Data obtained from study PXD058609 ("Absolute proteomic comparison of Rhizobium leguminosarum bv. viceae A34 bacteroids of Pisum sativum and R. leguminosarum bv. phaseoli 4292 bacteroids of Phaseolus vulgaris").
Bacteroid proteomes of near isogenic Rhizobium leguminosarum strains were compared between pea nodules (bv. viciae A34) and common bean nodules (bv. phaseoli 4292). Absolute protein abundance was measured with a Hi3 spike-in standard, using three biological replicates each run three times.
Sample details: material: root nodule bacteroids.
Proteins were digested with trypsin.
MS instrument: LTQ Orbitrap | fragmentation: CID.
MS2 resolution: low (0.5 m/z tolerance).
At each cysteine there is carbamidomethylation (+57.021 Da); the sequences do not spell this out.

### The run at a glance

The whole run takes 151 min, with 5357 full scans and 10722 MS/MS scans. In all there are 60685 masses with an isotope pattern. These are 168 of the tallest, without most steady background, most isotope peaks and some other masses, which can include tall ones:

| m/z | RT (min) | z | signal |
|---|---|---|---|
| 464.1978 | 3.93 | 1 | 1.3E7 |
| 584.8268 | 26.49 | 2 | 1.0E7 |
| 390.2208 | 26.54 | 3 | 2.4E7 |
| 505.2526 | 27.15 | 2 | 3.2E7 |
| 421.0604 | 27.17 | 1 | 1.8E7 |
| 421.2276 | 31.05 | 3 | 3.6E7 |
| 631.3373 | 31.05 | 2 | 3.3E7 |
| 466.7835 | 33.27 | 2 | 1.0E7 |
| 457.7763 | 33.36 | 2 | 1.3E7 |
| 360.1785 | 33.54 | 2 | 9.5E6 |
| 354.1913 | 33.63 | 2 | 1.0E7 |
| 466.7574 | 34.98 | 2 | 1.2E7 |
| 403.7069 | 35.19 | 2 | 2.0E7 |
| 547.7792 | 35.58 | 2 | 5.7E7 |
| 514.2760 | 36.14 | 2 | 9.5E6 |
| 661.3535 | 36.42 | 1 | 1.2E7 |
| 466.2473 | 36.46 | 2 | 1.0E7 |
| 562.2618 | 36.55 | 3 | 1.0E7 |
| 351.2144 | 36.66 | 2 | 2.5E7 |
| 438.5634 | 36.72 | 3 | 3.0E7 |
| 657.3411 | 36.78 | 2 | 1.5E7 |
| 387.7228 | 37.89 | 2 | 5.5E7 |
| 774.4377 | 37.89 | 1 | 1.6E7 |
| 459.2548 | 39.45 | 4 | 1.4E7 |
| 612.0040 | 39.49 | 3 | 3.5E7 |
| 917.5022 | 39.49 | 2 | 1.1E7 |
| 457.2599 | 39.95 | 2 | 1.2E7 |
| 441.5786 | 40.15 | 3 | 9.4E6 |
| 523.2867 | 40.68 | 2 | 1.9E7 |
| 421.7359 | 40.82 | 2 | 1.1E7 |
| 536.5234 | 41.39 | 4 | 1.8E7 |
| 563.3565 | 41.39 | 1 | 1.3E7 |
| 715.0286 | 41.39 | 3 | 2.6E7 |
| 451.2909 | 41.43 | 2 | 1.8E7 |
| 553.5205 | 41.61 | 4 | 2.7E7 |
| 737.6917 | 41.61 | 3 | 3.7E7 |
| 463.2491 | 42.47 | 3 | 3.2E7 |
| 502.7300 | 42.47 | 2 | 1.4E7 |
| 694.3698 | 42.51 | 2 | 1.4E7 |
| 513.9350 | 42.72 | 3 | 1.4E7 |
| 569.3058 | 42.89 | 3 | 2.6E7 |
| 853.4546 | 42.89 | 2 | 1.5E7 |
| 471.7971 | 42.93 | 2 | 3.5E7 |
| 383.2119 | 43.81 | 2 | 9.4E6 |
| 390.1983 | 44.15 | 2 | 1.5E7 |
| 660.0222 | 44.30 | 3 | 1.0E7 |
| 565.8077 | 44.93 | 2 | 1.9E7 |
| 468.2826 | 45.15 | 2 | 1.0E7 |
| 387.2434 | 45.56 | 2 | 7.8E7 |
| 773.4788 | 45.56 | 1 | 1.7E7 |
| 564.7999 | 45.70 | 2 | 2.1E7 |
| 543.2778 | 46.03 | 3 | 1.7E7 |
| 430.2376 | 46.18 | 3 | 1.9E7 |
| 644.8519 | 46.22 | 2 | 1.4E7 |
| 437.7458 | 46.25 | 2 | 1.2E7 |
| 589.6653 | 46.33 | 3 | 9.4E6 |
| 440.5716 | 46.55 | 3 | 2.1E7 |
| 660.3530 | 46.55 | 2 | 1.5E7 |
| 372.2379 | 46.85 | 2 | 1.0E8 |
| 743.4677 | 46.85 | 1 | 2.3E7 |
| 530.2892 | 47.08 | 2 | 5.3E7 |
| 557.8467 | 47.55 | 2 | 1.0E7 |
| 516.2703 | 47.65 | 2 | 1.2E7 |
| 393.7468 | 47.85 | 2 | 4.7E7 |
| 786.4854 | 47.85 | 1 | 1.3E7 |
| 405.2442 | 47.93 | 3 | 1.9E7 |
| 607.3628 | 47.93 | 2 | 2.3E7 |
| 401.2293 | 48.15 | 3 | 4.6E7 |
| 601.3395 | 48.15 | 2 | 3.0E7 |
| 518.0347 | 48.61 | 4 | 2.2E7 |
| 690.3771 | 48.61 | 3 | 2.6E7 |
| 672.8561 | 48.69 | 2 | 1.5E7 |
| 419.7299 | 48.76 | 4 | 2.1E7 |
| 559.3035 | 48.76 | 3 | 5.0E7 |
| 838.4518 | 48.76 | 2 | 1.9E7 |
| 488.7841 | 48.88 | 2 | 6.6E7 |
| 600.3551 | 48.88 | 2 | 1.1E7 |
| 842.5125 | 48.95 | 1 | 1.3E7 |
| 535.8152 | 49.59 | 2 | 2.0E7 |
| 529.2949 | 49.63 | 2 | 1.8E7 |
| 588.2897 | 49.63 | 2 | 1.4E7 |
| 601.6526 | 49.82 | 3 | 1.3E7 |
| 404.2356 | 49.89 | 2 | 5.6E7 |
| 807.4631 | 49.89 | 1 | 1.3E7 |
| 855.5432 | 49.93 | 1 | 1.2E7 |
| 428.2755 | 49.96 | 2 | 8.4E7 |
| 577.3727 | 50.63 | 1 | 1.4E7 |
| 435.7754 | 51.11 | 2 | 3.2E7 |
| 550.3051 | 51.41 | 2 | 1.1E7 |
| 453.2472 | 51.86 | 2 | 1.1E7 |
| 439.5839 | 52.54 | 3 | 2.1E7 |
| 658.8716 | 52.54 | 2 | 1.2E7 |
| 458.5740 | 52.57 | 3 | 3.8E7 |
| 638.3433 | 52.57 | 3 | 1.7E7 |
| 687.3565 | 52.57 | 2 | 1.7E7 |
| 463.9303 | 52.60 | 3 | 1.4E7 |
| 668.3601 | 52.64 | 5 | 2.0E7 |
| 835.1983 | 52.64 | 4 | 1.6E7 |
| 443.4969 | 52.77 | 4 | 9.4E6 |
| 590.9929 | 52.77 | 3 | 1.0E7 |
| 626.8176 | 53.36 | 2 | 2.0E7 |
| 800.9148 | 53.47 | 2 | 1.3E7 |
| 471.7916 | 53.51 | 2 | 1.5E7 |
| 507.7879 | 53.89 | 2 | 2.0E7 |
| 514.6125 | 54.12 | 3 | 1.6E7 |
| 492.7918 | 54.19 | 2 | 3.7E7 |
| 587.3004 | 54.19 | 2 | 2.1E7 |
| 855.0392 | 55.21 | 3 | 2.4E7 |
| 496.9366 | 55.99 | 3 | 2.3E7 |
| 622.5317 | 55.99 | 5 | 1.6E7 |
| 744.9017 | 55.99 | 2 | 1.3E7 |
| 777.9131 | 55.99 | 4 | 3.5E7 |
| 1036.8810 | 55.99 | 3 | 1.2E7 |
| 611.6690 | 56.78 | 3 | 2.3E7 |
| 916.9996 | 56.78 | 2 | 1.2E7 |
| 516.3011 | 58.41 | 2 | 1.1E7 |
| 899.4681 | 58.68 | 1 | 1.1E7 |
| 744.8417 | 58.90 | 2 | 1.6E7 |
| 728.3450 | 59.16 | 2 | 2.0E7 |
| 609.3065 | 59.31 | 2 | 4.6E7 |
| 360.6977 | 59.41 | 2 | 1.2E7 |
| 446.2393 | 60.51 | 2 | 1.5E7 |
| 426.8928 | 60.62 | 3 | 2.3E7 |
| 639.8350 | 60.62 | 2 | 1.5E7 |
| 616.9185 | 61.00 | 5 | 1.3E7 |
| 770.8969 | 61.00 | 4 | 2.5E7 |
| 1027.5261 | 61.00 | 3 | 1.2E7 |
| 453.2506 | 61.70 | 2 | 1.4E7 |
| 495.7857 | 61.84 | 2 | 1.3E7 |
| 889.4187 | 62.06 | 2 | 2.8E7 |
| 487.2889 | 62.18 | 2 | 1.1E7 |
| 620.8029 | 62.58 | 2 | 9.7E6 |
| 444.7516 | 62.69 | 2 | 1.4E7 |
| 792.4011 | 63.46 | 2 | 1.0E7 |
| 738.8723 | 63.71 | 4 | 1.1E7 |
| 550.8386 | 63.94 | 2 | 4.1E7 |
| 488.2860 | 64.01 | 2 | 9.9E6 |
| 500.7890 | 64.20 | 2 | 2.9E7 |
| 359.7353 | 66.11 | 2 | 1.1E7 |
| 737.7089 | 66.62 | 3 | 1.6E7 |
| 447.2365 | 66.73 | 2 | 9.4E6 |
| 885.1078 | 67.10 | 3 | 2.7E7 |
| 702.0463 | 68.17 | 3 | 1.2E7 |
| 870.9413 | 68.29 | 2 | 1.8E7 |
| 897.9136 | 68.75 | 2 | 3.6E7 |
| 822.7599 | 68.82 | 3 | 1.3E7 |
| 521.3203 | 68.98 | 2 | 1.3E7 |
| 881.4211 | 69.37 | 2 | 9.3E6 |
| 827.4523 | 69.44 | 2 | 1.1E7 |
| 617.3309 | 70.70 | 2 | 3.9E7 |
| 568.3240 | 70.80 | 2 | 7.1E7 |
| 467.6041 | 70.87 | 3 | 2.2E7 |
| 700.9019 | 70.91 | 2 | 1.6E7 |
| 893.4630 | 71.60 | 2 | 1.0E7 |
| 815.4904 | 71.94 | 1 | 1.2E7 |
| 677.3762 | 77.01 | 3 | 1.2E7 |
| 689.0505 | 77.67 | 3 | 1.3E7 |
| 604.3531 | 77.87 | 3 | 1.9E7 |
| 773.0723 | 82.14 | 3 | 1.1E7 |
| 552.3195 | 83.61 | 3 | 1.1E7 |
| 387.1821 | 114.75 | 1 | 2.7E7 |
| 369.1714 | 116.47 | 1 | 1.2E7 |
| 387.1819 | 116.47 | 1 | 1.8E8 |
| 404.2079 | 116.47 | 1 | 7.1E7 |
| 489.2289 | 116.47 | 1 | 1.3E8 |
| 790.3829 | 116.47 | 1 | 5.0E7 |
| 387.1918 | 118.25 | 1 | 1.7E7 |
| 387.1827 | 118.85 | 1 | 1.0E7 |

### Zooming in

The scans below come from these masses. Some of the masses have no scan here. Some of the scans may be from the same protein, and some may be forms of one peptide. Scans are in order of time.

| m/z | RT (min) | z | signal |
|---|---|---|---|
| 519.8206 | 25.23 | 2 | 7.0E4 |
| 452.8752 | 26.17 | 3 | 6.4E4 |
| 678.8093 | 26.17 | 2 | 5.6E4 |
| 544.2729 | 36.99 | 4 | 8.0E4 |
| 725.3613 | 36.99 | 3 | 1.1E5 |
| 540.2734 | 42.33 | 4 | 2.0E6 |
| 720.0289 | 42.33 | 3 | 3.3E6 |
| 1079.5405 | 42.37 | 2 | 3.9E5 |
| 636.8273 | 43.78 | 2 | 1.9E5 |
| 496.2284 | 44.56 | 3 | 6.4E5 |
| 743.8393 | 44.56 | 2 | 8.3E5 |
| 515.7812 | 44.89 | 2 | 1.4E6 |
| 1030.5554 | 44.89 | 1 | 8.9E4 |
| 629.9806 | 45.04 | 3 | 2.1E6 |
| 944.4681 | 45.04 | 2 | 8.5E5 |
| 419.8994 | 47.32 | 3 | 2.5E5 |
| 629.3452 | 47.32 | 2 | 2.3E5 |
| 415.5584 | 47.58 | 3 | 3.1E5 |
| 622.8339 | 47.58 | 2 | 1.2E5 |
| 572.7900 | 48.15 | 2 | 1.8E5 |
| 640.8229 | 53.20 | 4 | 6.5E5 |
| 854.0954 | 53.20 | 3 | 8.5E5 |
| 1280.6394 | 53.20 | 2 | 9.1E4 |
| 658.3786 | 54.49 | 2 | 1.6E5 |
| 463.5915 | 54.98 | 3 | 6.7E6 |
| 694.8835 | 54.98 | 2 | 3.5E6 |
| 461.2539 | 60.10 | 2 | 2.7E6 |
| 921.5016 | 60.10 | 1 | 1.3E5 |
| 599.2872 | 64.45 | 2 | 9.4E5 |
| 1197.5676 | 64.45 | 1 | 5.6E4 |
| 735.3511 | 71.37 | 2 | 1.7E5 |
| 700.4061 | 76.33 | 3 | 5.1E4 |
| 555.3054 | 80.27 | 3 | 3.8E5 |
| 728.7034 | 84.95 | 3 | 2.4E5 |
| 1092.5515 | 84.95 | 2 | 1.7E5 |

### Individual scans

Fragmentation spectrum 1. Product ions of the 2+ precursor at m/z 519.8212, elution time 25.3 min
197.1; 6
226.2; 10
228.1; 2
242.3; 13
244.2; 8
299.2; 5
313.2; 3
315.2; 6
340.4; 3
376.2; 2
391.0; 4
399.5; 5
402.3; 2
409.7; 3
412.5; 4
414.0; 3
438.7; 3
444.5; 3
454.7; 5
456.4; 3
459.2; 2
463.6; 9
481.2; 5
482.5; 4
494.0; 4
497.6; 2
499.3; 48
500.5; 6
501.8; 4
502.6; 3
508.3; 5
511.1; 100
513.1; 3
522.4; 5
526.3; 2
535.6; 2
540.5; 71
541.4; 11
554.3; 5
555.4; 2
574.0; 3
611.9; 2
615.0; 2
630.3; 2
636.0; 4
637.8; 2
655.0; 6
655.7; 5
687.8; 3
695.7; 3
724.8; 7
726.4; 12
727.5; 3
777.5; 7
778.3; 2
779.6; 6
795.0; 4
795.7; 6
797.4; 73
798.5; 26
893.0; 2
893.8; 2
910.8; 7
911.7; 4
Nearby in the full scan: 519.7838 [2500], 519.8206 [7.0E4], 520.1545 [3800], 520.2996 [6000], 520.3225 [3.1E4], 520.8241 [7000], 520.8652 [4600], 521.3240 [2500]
Identified fragments:
  244.2 y2 +PK
  315.2 y3 +A
  540.5 y5 +PK
  726.4 y7 +AD
  797.4 y8 +A
  463.6 y9++ +K
  242.3 b2 +LK
  313.2 b3 +A
  499.3 b5 +AD
  226.2 y2-H2O
  777.5 b8-H2O
  511.1 precursor-H2O++
  500.5 b5 iso1
  541.4 y5 iso1
  727.5 y7 iso1
  798.5 y8 iso1
Sequence: LKAADPKAPK
Confidence: 99%

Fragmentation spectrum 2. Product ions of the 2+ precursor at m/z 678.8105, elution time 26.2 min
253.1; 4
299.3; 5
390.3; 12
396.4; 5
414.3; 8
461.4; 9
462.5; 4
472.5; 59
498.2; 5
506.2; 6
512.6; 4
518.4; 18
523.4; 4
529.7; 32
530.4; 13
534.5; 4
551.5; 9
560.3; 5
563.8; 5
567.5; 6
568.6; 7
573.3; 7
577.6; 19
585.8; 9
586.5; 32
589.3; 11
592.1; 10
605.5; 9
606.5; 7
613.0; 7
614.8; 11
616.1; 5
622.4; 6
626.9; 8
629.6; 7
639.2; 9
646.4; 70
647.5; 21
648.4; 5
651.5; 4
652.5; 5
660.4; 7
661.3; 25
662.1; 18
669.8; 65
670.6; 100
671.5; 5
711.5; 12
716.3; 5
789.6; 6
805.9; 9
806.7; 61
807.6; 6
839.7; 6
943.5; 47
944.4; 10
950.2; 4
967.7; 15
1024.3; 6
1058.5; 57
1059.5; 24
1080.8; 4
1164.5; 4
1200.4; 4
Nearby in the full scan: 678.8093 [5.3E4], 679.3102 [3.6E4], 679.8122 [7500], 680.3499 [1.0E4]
Identified fragments:
  390.3 y4
  461.4 y5 +A
  518.4 y6 +G
  589.3 y7 +A
  646.4 y8 +G
  806.7 y9 +C
  943.5 y10 +H
  472.5 y10++
  1058.5 y11 +D
  529.7 y11++
  586.5 y12++ +I
  299.3 b3 +NAI
  414.3 b4 +D
  551.5 b5 +H
  711.5 b6 +C
  967.7 b10
  592.1 b13++ +GGT
  577.6 y12-H2O++
  396.4 b4-H2O
  534.5 b5-NH3
  1164.5 b13-H2O
  523.4 a5
  669.8 precursor-H2O++
  647.5 y8 iso1
  807.6 y9 iso1
  944.4 y10 iso1
  1059.5 y11 iso1
Sequence: NAIDHCGAGAGGTR
Confidence: 99%

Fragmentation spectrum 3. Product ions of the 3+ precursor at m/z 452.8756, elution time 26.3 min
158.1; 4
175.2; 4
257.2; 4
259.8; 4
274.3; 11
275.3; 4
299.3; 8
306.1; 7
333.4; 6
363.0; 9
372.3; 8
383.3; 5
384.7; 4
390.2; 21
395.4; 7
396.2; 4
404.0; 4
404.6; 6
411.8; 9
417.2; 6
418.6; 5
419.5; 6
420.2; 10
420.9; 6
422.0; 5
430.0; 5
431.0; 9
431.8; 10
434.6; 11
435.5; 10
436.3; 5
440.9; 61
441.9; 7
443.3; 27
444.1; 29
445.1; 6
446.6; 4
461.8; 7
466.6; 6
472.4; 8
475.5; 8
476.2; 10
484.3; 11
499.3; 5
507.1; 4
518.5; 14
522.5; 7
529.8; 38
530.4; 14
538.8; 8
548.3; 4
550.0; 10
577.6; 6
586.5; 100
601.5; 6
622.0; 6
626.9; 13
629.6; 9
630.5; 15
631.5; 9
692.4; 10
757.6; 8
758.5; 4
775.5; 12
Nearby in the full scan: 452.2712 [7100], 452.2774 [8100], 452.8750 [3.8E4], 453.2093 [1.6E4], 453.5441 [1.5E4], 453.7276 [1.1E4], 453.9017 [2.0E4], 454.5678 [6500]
The same neutral mass as scan 2, in a different charge state and at about the same time. Shared peaks include scan 2's b3, y4, y6, y10++, y11++ and y12++.
Identified fragments:
  175.2 y1 +R
  390.2 y4 +GGT
  518.5 y6 +GA
  472.4 y10++
  529.8 y11++ +D
  586.5 y12++ +I
  622.0 y13++ +A
  299.3 b3 +NAI
  384.7 b7++
  420.2 b8++ +A
  484.3 b10++ +GA
  443.3 y5-H2O
Sequence: NAIDHCGAGAGGTR
Confidence: 99%

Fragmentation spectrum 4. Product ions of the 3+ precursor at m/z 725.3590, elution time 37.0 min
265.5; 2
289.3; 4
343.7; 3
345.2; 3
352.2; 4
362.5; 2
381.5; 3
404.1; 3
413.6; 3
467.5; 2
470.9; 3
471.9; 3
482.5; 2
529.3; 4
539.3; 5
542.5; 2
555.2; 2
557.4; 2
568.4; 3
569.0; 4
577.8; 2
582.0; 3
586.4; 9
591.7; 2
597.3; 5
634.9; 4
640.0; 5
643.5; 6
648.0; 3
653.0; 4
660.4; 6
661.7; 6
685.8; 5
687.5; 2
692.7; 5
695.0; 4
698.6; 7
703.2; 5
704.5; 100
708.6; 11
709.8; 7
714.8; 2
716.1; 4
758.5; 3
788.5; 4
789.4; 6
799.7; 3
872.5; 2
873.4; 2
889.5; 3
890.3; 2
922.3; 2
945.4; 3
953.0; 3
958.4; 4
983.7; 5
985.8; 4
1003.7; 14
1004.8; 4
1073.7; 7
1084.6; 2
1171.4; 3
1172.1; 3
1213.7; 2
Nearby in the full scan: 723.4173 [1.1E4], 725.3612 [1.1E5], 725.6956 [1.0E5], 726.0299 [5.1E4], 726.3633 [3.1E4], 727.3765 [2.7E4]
Identified fragments:
  660.4 b5
  788.5 b7 +GA
  586.4 y11++ or b11++
  1003.7 y9 or b9
Sequence: NREIM(+15.99)GATNPANADEGTIRK
Confidence: 90%

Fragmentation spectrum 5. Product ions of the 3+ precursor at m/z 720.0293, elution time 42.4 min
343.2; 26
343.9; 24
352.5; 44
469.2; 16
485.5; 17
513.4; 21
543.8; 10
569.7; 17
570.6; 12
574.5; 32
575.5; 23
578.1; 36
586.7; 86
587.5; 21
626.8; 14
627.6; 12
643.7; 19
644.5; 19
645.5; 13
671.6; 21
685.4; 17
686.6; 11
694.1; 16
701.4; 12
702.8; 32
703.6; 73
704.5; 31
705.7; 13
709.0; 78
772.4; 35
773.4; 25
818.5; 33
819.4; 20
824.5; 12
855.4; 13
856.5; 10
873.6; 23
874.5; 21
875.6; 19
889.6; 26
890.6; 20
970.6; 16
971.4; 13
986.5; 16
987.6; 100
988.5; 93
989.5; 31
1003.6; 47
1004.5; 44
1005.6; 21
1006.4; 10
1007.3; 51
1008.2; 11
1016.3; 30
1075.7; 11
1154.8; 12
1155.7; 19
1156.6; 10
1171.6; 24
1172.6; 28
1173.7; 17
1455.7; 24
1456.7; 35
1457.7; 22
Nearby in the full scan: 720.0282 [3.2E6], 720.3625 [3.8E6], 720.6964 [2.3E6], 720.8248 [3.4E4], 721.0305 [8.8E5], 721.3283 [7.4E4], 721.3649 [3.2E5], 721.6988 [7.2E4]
Identified fragments:
  574.5 y5
  703.6 y6 +E
  352.5 y6++
  818.5 y7 +D
  889.6 y8 +A
  1003.6 y9 +N
  1171.6 y11 +PA
  586.7 y11++
  643.7 y12++ +N
  694.1 y13++ +T
  513.4 b4
  644.5 b5 +M
  701.4 b6 +G
  772.4 b7 +A
  873.6 b8 +T
  987.6 b9 +N
  1155.7 b11 +PA
  1455.7 b14 +NAD
  986.5 y9-NH3
  970.6 b9-NH3
  704.5 y6 iso1
  819.4 y7 iso1
  1156.6 b11 iso1
Sequence: NREIMGATNPANADEGTIRK
Confidence: 99%

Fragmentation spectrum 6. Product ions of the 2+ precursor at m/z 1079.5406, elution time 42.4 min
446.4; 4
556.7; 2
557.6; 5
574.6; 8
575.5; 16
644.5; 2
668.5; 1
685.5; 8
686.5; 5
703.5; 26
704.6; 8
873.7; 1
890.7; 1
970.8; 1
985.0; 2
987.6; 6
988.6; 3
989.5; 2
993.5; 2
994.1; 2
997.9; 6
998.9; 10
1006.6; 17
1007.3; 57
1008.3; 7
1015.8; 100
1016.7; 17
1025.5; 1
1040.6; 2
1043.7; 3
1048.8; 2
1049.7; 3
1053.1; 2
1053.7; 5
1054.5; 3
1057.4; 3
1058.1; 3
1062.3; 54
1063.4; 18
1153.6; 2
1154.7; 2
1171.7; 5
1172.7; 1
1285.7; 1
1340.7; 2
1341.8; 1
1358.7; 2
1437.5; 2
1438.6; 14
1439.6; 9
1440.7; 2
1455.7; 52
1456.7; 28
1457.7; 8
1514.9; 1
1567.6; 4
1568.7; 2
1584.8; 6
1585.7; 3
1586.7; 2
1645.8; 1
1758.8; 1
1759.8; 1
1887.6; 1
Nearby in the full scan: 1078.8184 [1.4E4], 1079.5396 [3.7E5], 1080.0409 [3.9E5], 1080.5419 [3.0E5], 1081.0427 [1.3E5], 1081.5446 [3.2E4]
Same neutral mass as scan 5, in a different charge state and at about the same time. Recurring here: that scan's b9, b14, y5, y6 and y11.
Identified fragments:
  574.6 y5
  703.5 y6 +E
  1171.7 y11
  987.6 b9
  1340.7 b13
  1455.7 b14 +D
  1584.8 b15 +E
  1006.6 b19++
  685.5 y6-H2O
  1153.6 y11-H2O
  1438.6 b14-NH3
  704.6 y6 iso1
  988.6 b9 iso1
  1172.7 y11 iso1
  1341.8 b13 iso1
  1439.6 b14-NH3 iso1
  1456.7 b14 iso1
  1585.7 b15 iso1
Sequence: NREIMGATNPANADEGTIRK
Confidence: 99%

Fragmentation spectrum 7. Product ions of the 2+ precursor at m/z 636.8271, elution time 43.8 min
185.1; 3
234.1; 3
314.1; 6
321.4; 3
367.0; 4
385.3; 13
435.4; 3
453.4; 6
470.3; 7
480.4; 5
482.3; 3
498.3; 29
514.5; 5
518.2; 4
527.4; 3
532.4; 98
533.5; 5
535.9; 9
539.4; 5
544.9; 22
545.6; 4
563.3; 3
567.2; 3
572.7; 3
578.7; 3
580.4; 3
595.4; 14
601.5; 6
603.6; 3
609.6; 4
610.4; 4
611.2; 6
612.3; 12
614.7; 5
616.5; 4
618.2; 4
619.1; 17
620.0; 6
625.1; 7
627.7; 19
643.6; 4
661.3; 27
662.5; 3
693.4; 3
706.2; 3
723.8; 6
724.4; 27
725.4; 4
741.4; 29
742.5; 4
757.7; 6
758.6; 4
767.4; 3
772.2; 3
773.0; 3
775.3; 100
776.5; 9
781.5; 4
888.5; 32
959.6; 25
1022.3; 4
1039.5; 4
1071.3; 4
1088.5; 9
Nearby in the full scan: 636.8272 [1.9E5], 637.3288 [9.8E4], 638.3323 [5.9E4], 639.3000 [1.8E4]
Identified fragments:
  234.1 y2 +SK
  435.4 y5 +GGS
  532.4 y6 +P
  661.3 y7 +E
  775.3 y8 +N
  888.5 y9 +L
  959.6 y10 +A
  1088.5 y11 +E
  544.9 y11++
  185.1 b2 +AL
  314.1 b3 +E
  385.3 b4 +A
  498.3 b5 +L
  612.3 b6 +N
  741.4 b7 +E
  1039.5 b11
  535.9 y11-H2O++
  595.4 b6-NH3
  724.4 b7-NH3
  470.3 a5
  627.7 precursor-H2O++
  533.5 y6 iso1
  662.5 y7 iso1
  725.4 b7-NH3 iso1
  742.5 b7 iso1
  776.5 y8 iso1
Sequence: ALEALNEPGGSSK
Confidence: 99%

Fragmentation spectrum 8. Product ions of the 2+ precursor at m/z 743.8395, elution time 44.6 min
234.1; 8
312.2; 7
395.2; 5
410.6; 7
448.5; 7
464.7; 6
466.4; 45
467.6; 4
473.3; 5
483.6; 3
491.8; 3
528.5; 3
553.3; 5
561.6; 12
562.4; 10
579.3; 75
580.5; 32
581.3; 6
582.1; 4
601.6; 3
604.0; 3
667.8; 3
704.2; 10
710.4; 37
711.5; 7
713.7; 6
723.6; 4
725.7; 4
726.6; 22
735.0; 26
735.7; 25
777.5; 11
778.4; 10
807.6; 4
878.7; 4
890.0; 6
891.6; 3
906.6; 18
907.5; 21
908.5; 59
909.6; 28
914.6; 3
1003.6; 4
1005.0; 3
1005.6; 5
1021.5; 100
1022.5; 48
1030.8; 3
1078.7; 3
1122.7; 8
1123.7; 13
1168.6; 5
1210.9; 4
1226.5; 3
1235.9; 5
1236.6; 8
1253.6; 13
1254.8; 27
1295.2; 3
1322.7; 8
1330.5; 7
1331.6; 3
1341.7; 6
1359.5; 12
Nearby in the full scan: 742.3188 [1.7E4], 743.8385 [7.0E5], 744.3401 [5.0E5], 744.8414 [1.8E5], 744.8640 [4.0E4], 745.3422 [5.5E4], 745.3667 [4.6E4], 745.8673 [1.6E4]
Identified fragments:
  234.1 y2 +SK
  466.4 y4 +TM
  581.3 y5 +D
  777.5 y7 +PV
  908.5 y8 +M
  579.3 b5
  710.4 b6 +M
  807.6 b7 +P
  906.6 b8 +V
  1021.5 b9 +D
  1122.7 b10 +T
  1253.6 b11 +M
  1005.6 y9-H2O
  1003.6 b9-H2O
  1236.6 b11-NH3
  1322.7 b12-H2O
  735.0 precursor-H2O++
  735.7 precursor-NH3++
  580.5 b5 iso1
  711.5 b6 iso1
  909.6 y8 iso1
  1022.5 b9 iso1
Sequence: RYSGDMPVDTMSK
Confidence: 99%

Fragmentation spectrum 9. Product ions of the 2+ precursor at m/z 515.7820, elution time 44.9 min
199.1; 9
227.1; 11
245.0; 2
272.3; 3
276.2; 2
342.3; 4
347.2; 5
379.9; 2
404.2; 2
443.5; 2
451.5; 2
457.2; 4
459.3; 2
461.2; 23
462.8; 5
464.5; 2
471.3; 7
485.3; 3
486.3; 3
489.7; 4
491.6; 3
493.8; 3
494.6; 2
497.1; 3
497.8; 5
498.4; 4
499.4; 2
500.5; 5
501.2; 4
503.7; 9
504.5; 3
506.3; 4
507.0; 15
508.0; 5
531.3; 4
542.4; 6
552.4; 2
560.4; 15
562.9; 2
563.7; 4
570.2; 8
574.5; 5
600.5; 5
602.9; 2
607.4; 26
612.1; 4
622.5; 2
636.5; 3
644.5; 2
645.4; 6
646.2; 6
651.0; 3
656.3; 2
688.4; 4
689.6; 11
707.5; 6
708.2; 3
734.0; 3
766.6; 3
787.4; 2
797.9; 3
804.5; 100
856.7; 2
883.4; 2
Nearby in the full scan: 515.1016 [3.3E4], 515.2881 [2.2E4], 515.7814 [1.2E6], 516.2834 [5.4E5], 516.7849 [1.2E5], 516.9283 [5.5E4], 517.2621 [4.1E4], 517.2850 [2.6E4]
Identified fragments:
  276.2 y2 +TR
  347.2 y3 +A
  461.2 y4 +N
  560.4 y5 +V
  689.6 y6 +E
  804.5 y7 +D
  227.1 b2 +LL
  342.3 b3 +D
  471.3 b4 +E
  570.2 b5 +V
  787.4 y7-NH3
  552.4 b5-H2O
  199.1 a2
  507.0 precursor-H2O++
Sequence: LLDEVNATR
Confidence: 99%

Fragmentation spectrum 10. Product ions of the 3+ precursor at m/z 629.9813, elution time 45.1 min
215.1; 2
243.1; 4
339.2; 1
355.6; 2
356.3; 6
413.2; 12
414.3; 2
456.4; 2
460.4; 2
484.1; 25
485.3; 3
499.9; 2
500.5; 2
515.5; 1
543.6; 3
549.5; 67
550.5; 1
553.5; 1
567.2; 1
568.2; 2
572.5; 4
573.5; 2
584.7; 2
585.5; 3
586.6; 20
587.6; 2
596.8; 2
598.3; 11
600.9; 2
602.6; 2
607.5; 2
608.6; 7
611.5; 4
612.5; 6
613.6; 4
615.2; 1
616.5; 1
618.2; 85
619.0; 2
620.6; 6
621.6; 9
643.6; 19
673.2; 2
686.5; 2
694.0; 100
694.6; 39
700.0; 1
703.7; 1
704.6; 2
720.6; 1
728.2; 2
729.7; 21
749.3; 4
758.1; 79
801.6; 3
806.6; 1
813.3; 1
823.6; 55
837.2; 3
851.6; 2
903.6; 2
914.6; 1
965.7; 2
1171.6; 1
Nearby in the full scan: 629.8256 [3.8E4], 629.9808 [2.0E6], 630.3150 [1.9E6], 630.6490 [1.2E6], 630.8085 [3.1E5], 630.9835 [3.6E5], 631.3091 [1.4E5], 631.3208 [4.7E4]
Relative to scan 5, this peptide measures about 270.14 Da lighter. Shared peaks include scan 5's y11++, y12++ and y13++. Moved by the same mass: that scan's b4 to 243.1 (b2 here).
Identified fragments:
  586.6 y11++
  643.6 y12++ +N
  694.0 y13++ +T
  729.7 y14++ +A
  758.1 y15++ +G
  823.6 y16++ +M
  549.5 y16+++
  243.1 b2 +EI
  801.6 y7-NH3
  413.2 b4-H2O
  484.1 b5-H2O
  215.1 a2
  414.3 b4-H2O iso1
Sequence: EIMGATNPANADEGTIRK
Confidence: 90%

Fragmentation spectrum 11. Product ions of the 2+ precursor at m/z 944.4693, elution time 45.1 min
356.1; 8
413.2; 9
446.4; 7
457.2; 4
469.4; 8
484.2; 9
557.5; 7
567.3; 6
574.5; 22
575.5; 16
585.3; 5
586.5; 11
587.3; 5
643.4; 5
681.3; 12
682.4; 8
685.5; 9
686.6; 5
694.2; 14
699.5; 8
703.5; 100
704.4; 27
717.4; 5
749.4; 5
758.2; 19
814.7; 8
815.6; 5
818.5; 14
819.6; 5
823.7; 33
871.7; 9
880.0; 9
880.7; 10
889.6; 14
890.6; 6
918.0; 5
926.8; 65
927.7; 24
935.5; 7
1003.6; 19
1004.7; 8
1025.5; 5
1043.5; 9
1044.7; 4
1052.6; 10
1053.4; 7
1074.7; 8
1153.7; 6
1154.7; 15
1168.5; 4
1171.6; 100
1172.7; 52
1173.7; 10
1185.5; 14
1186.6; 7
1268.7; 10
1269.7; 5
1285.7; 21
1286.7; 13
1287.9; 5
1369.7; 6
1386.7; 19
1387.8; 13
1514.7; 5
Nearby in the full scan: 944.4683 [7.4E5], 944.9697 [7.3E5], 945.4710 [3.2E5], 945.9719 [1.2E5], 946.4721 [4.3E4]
The same neutral mass as scan 10, in a different charge state and at about the same time. The peaks in common include that scan's y11++, y12++, y13++, y15++ and y16++.
Identified fragments:
  574.5 y5
  703.5 y6 +E
  818.5 y7 +D
  889.6 y8 +A
  1003.6 y9 +N
  1074.7 y10 +A
  1171.6 y11 +P
  586.5 y11++
  1285.7 y12 +N
  643.4 y12++
  1386.7 y13 +T
  694.2 y13++
  1514.7 y15 +GA
  758.2 y15++
  823.7 y16++ +M
  880.0 y17++ +I
  717.4 b7
  1185.5 b12
  557.5 y5-NH3
  1153.7 y11-H2O
  1154.7 y11-NH3
  1268.7 y12-NH3
  1369.7 y13-NH3
  814.7 y16-H2O++
  356.1 b3-H2O
  413.2 b4-H2O
  484.2 b5-H2O
  585.3 b6-H2O
  699.5 b7-H2O
  1052.6 b11-H2O
  1168.5 b12-NH3
  935.5 precursor-H2O++
  704.4 y6 iso1
  819.6 y7 iso1
  890.6 y8 iso1
  1004.7 y9 iso1
  1172.7 y11 iso1
  1186.6 b12 iso1
  1269.7 y12-NH3 iso1
  1286.7 y12 iso1
  1387.8 y13 iso1
Sequence: EIMGATNPANADEGTIRK
Confidence: 99%

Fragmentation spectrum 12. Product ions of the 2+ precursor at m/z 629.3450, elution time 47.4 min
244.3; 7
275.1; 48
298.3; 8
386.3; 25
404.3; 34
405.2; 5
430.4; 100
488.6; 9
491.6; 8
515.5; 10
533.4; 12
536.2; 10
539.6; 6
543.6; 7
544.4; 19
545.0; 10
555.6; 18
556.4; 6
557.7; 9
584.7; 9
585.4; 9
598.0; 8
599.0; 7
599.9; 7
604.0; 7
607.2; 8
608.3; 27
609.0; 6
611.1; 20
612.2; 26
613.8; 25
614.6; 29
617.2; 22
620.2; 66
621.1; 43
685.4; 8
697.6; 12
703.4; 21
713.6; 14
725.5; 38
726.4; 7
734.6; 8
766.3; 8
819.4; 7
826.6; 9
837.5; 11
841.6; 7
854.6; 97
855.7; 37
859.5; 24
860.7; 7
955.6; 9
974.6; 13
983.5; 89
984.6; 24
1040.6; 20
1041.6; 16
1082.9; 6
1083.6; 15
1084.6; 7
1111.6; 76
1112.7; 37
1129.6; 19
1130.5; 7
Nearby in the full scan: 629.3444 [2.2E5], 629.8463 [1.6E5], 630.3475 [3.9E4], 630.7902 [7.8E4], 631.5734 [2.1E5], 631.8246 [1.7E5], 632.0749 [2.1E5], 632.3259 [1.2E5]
Identified fragments:
  275.1 y3 +GAK
  404.3 y4 +E
  533.4 y5 +E
  703.4 y7 +GI
  859.5 y8 +R
  430.4 y8++
  974.6 y9 +D
  544.4 y10++ +I
  725.5 b7
  854.6 b8 +E
  983.5 b9 +E
  1040.6 b10 +G
  1111.6 b11 +A
  556.4 b11++
  386.3 y4-H2O
  685.4 y7-H2O
  841.6 y8-H2O
  837.5 b8-NH3
  955.6 a9
  1083.6 a11
  620.2 precursor-H2O++
  405.2 y4 iso1
  726.4 b7 iso1
  855.7 b8 iso1
  860.7 y8 iso1
  984.6 b9 iso1
  1041.6 b10 iso1
  1112.7 b11 iso1
Sequence: GLIDRGIEEGAK
Confidence: 99%

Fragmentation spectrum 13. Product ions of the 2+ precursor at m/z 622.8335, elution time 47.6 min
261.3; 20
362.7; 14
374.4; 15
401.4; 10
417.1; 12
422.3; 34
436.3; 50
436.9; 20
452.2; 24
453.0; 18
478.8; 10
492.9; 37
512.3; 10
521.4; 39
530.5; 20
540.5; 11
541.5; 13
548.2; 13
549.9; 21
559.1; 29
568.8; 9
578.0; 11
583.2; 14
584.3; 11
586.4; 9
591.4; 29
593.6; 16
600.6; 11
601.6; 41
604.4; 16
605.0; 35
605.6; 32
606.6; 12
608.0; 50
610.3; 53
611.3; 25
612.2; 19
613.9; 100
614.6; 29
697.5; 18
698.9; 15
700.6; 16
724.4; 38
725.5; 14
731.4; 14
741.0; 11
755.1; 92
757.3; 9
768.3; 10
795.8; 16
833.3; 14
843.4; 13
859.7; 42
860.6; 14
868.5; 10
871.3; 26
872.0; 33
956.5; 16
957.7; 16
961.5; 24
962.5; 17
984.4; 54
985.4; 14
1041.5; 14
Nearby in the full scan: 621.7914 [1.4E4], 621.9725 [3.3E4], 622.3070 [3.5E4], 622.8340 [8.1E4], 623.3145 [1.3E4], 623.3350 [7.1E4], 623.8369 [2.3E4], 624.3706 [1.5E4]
Identified fragments:
  261.3 y3 +GGK
  374.4 y4 +I
  521.4 y5 +F
  957.7 y9
  417.1 b3 +MRE
  724.4 b6 +IGH
  871.3 b7 +F
  436.3 b7++
  984.4 b8 +I
  492.9 b8++
  1041.5 b9 +G
  512.3 b4-H2O
  613.9 precursor-H2O++
  725.5 b6 iso1
  985.4 b8 iso1
Sequence: MREIGHFIGGK
Confidence: 90%

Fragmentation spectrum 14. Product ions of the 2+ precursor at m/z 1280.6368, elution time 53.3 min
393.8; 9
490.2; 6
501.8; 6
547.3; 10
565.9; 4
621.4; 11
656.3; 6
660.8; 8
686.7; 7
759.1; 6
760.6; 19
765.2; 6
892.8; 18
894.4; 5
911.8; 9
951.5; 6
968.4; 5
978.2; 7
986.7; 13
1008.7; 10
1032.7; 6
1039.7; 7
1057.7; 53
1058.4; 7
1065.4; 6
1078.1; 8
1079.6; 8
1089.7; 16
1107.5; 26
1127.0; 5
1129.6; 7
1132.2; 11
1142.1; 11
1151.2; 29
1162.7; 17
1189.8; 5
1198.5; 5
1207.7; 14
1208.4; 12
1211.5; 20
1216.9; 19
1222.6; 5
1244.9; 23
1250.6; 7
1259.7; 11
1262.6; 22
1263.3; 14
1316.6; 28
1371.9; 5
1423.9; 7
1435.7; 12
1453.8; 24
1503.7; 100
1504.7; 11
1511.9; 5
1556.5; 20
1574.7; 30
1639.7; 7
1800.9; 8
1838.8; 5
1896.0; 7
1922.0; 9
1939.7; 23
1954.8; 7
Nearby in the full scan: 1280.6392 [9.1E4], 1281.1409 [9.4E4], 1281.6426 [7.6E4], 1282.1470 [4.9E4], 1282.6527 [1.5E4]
Identified fragments:
  760.6 y7
  986.7 y9 +PE
  1057.7 y10 +A
  1259.7 y12 +SD
  1316.6 y13 +G
  1453.8 y14 +H
  1639.7 y16 +SV
  1939.7 y19 +GEN
  1127.0 y22++ +LSI
  1162.7 y23++ +A
  621.4 b6
  1008.7 b10
  1107.5 b11 +V
  1244.9 b12 +H
  1503.7 b15 +GSD
  1574.7 b16 +A
  1800.9 b18 +PE
  951.5 b19++ +T
  1151.2 b23++
  1207.7 b24++ +I
  1039.7 y10-H2O
  1435.7 y14-H2O
  1922.0 y19-H2O
  490.2 b5-H2O
  1089.7 b11-H2O
  1954.8 b20-H2O
  1079.6 a11
  1504.7 b15 iso1
Sequence: VHALSIGENSVHGSDAPETAAQEIK
Confidence: 99%

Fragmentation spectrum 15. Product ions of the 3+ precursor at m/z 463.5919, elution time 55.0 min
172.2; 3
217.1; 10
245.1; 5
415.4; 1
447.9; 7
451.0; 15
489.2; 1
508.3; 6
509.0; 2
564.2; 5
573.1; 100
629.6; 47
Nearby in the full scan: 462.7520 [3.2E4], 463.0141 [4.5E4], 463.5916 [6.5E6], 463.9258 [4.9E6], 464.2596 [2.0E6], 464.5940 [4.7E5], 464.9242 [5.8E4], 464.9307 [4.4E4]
Identified fragments:
  451.0 y9++
  508.3 y10++ +D
  573.1 y11++ +E
  629.6 y12++ +L
  245.1 b2 +ML
  489.2 b4 +ED
  217.1 a2 or y2-NH3
Sequence: MLEDAGLRVVASK
Confidence: 90%

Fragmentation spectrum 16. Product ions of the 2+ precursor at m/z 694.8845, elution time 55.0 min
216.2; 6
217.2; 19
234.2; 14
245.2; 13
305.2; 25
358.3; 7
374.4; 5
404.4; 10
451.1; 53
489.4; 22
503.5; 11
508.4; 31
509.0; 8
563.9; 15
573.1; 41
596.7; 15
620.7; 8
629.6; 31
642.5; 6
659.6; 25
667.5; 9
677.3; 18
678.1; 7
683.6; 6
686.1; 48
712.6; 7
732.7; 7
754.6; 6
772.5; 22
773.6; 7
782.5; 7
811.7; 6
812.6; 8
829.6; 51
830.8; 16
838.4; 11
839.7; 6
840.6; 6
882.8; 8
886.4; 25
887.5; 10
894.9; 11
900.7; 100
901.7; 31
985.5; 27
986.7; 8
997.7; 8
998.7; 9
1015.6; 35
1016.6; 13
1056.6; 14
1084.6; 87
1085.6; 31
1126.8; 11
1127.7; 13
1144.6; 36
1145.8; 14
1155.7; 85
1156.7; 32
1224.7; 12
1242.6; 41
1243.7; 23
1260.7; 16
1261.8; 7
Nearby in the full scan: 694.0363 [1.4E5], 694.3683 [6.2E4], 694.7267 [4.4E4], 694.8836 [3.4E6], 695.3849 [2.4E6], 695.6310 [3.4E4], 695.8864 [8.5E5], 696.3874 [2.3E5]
The same neutral mass as scan 15, at another charge and at about the same time. Shared peaks include that scan's b2, b4, y9++, y10++, y11++ and y12++.
Identified fragments:
  234.2 y2 +SK
  305.2 y3 +A
  404.4 y4 +V
  503.5 y5 +V
  772.5 y7 +LR
  829.6 y8 +G
  900.7 y9 +A
  451.1 y9++
  1015.6 y10 +D
  508.4 y10++
  1144.6 y11 +E
  573.1 y11++
  629.6 y12++ +L
  245.2 b2 +ML
  374.4 b3 +E
  489.4 b4 +D
  886.4 b8
  985.5 b9 +V
  1084.6 b10 +V
  1155.7 b11 +A
  1242.6 b12 +S
  216.2 y2-H2O
  642.5 y6-NH3
  754.6 y7-H2O
  811.7 y8-H2O
  812.6 y8-NH3
  997.7 y10-H2O
  563.9 y11-H2O++
  1224.7 b12-H2O
  1056.6 a10
  217.2 a2 or y2-NH3
  1127.7 y11-NH3 or a11
  686.1 precursor-H2O++
  773.6 y7 iso1
  830.8 y8 iso1
  887.5 b8 iso1
  901.7 y9 iso1
  1016.6 y10 iso1
  1085.6 b10 iso1
  1145.8 y11 iso1
  1156.7 b11 iso1
  1243.7 b12 iso1
Sequence: MLEDAGLRVVASK
Confidence: 99%

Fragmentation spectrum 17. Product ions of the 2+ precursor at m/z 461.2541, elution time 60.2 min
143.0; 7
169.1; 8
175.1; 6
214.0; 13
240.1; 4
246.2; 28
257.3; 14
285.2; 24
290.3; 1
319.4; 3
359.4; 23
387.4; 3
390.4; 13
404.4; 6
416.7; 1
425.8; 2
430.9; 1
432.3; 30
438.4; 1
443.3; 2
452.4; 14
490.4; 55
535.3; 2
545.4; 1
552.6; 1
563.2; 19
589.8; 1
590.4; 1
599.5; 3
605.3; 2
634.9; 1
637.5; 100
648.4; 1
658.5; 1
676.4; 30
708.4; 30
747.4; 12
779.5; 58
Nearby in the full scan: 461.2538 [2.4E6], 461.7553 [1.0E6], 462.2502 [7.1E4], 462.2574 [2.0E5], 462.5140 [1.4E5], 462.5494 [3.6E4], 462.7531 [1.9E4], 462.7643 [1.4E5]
Identified fragments:
  175.1 y1 +R
  246.2 y2 +A
  359.4 y3 +L
  490.4 y4 +M
  637.5 y5 +F
  319.4 y5++
  708.4 y6 +A
  779.5 y7 +A
  390.4 y7++
  425.8 y8++ +A
  143.0 b2 +AA
  214.0 b3 +A
  285.2 b4 +A
  432.3 b5 +F
  563.2 b6 +M
  676.4 b7 +L
  747.4 b8 +A
  257.3 a4
  404.4 a5
  535.3 a6
  452.4 precursor-H2O++
Sequence: AAAAFMLAR
Confidence: 99%

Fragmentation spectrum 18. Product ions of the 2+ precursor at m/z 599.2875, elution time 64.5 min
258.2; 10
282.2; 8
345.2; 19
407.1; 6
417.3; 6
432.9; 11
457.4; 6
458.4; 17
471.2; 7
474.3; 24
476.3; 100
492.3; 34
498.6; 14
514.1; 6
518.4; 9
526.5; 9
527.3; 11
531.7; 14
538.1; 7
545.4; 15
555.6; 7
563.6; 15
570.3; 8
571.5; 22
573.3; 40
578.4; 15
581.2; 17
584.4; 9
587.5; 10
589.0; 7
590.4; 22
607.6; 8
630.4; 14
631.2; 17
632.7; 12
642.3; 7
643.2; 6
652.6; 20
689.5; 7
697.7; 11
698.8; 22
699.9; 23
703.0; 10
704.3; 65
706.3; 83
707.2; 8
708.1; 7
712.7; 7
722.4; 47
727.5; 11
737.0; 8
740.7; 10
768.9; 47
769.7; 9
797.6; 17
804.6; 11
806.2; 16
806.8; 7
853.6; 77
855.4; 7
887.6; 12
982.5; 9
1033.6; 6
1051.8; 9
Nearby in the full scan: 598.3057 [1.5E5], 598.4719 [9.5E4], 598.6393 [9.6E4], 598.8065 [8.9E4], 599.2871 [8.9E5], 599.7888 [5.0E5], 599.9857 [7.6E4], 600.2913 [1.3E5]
Identified fragments:
  476.3 y4
  706.3 y6 +VM
  853.6 y7 +F
  982.5 y8 +E
  527.3 y9++ +A
  345.2 b4
  492.3 b5 +F
  722.4 b7 +VM
  689.5 y6-NH3
  474.3 b5-H2O
  573.3 b6-H2O
  704.3 b7-H2O
  1033.6 b10-H2O
  590.4 precursor-H2O++
  707.2 y6 iso1
Sequence: SGAEFVMPTMK
Confidence: 99%

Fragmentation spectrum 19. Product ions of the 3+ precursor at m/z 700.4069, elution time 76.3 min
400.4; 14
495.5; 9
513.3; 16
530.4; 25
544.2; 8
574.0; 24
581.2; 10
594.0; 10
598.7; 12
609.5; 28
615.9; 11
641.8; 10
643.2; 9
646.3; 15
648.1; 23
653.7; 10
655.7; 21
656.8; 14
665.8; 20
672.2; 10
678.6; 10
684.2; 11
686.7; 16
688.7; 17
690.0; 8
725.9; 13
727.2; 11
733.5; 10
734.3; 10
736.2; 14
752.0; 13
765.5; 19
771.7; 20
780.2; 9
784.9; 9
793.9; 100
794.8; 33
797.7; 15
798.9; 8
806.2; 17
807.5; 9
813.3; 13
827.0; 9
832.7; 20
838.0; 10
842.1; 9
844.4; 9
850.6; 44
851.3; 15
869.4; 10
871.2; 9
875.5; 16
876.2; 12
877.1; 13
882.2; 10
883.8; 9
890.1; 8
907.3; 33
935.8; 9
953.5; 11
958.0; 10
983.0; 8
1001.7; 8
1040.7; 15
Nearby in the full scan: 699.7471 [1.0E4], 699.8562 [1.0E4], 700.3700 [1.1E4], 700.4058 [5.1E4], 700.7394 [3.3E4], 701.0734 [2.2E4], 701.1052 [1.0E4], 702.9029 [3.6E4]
Identified fragments:
  574.0 y10++
  609.5 y11++ +A
  765.5 y14++ +QAI
  793.9 y15++ +G
  850.6 y16++ +I
  907.3 y17++ +L
  400.4 b4
  513.3 b5 +I
  953.5 b10
  1040.7 b11 +S
Sequence: SAQLIGQAIASNPAFITLRK
Confidence: 90%

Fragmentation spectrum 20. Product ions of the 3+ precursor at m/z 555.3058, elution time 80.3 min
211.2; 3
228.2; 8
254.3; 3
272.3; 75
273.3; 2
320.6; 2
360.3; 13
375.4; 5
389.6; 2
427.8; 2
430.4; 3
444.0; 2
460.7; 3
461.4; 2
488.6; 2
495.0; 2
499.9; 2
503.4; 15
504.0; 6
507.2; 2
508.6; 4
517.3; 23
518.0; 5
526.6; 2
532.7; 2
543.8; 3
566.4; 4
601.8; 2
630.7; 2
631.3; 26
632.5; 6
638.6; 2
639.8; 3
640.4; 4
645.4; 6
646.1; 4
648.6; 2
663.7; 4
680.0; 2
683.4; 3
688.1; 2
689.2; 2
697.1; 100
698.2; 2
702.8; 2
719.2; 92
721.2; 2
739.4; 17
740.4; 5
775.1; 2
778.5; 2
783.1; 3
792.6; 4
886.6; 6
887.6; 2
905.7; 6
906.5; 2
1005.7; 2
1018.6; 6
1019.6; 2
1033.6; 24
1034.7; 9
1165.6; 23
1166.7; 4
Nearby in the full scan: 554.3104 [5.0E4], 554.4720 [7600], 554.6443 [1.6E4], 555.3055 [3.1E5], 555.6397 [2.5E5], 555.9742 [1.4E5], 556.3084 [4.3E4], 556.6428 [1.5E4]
Identified fragments:
  272.3 y2 +PR
  631.3 y5 +PFD
  778.5 y6 +F
  645.4 y10++
  719.2 y11++ +F
  783.1 y12++ +Q
  228.2 b2 +VQ
  375.4 b3 +F
  886.6 b7
  1033.6 b8 +F
  697.1 b11++ +PFD
  211.2 b2-NH3
  739.4 b6-H2O
  517.3 b8++ or y4-NH3
  632.5 y5 iso1
  740.4 b6-H2O iso1
  887.6 b7 iso1
  1034.7 b8 iso1
Sequence: VQFIIREFPFDPR
Confidence: 98%

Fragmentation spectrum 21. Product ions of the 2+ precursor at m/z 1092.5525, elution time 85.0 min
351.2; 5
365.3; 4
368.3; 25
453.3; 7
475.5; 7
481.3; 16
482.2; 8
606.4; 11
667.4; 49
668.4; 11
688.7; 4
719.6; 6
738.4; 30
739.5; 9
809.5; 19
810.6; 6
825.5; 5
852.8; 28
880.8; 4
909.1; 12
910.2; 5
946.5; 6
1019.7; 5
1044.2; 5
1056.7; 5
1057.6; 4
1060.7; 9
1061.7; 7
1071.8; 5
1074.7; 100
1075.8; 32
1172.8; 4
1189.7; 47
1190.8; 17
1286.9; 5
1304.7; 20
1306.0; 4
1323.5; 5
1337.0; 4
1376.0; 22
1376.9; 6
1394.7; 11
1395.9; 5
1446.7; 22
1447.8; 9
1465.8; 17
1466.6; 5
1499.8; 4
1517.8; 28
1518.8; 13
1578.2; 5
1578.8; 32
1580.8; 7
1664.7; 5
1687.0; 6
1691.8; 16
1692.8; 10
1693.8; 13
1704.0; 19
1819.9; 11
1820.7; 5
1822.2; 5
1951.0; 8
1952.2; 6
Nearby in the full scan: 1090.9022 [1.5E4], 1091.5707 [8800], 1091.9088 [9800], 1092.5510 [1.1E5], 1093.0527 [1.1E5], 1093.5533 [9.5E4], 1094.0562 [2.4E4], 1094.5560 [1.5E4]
Identified fragments:
  365.3 y3 +MSK
  606.4 y5 +LQ
  719.6 y6 +L
  1074.7 y10
  1189.7 y11 +D
  1304.7 y12 +D
  1446.7 y14 +AA
  1517.8 y15 +A
  1704.0 y16 +W
  852.8 y16++
  909.1 y17++ +I
  368.3 b3 +(-17.03)-QQQ
  481.3 b4 +I
  667.4 b5 +W
  738.4 b6 +A
  809.5 b7 +A
  1394.7 b13
  1465.8 b14 +A
  1578.8 b15 +L
  1691.8 b16 +L
  1819.9 b17 +Q
  1951.0 b18 +M
  1019.7 b19++ +S
  1056.7 y10-H2O
  1172.8 y11-NH3
  1499.8 y15-H2O
  351.2 b3-NH3
  453.3 a4
  668.4 b5 iso1
  739.5 b6 iso1
  810.6 b7 iso1
  1075.8 y10 iso1
  1190.8 y11 iso1
  1395.9 b13 iso1
  1466.6 b14 iso1
  1518.8 y15 iso1
  1692.8 b16 iso1
Sequence: (-17.03)-QQQIWAAADDGRAALLQMSK
Confidence: 99%

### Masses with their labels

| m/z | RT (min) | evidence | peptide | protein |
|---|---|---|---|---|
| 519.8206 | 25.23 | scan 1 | LKAADPKAPK | 5-aminolevulinate synthase (A0A7X0DVJ3) |
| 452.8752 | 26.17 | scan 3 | NAIDHCGAGAGGTR | 5-aminolevulinate synthase (A0A7X0DVJ3) |
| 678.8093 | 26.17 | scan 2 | NAIDHCGAGAGGTR | 5-aminolevulinate synthase (A0A7X0DVJ3) |
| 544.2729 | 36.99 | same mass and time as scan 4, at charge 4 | NREIM(+15.99)GATNPANADEGTIRK | ndk |
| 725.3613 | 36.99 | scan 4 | NREIM(+15.99)GATNPANADEGTIRK | ndk |
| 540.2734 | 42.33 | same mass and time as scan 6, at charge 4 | NREIMGATNPANADEGTIRK | ndk |
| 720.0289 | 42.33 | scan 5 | NREIMGATNPANADEGTIRK | ndk |
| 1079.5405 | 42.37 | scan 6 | NREIMGATNPANADEGTIRK | ndk |
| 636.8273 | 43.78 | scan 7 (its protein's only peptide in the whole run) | ALEALNEPGGSSK | H15 domain-containing protein (V7B7N7) (rests on one peptide) |
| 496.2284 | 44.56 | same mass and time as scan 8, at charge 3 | RYSGDMPVDTMSK | DsbA family protein (A0A444HK80) |
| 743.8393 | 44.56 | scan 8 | RYSGDMPVDTMSK | DsbA family protein (A0A444HK80) |
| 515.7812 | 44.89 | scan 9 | LLDEVNATR | DsbA family protein (A0A444HK80) |
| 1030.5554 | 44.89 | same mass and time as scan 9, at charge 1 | LLDEVNATR | DsbA family protein (A0A444HK80) |
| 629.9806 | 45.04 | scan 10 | EIMGATNPANADEGTIRK | ndk |
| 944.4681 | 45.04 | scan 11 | EIMGATNPANADEGTIRK | ndk |
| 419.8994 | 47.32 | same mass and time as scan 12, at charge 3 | GLIDRGIEEGAK | methylmalonate-semialdehyde dehydrogenase (CoA acylating) (A0A154IHR6) |
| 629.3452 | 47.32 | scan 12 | GLIDRGIEEGAK | methylmalonate-semialdehyde dehydrogenase (CoA acylating) (A0A154IHR6) |
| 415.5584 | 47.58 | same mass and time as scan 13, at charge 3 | MREIGHFIGGK | methylmalonate-semialdehyde dehydrogenase (CoA acylating) (A0A154IHR6) |
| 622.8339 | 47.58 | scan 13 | MREIGHFIGGK | methylmalonate-semialdehyde dehydrogenase (CoA acylating) (A0A154IHR6) |
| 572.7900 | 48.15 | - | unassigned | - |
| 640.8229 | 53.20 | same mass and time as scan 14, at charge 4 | VHALSIGENSVHGSDAPETAAQEIK | ndk |
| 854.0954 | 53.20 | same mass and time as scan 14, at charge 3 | VHALSIGENSVHGSDAPETAAQEIK | ndk |
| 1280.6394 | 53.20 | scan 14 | VHALSIGENSVHGSDAPETAAQEIK | ndk |
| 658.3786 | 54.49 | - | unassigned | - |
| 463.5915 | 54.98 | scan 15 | MLEDAGLRVVASK | ndk |
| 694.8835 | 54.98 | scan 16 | MLEDAGLRVVASK | ndk |
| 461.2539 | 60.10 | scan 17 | AAAAFMLAR | DsbA family protein (A0A444HK80) |
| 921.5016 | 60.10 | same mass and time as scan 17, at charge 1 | AAAAFMLAR | DsbA family protein (A0A444HK80) |
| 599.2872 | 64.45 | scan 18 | SGAEFVMPTMK | methylmalonate-semialdehyde dehydrogenase (CoA acylating) (A0A154IHR6) |
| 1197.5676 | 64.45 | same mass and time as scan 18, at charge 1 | SGAEFVMPTMK | methylmalonate-semialdehyde dehydrogenase (CoA acylating) (A0A154IHR6) |
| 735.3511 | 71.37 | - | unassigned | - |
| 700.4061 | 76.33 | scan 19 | SAQLIGQAIASNPAFITLRK | Prohibitin (V7AE22) |
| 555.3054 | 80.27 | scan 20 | VQFIIREFPFDPR | DsbA family protein (A0A444HK80) |
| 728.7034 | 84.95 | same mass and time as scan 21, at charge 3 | (-17.03)-QQQIWAAADDGRAALLQMSK | DsbA family protein (A0A444HK80) |
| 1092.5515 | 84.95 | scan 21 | (-17.03)-QQQIWAAADDGRAALLQMSK | DsbA family protein (A0A444HK80) |

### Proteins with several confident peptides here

- Scans 1, 2 and 3: 2 peptides of 5-aminolevulinate synthase (GGE66_004825, A0A7X0DVJ3). These scans cover residues 88-101 and 188-197 of its 422 residues.
- Scans 4, 5, 6, 10, 11, 14, 15 and 16: 4 peptides of Nucleoside diphosphate kinase (ndk, B5ZWZ6). These scans cover residues 26-38 and 86-130 of its 140 residues.
- Scans 8, 9, 17, 20 and 21: 5 peptides of DsbA family protein (ELH90_03810, A0A444HK80). These scans cover residues 128-149, 174-193, 211-219 and 240-252 of its 258 residues.
- Scans 12, 13 and 18: 3 peptides of methylmalonate-semialdehyde dehydrogenase (CoA acylating) (A4A59_20370, A0A154IHR6). These scans cover residues 1-11, 335-346 and 488-498 of its 498 residues.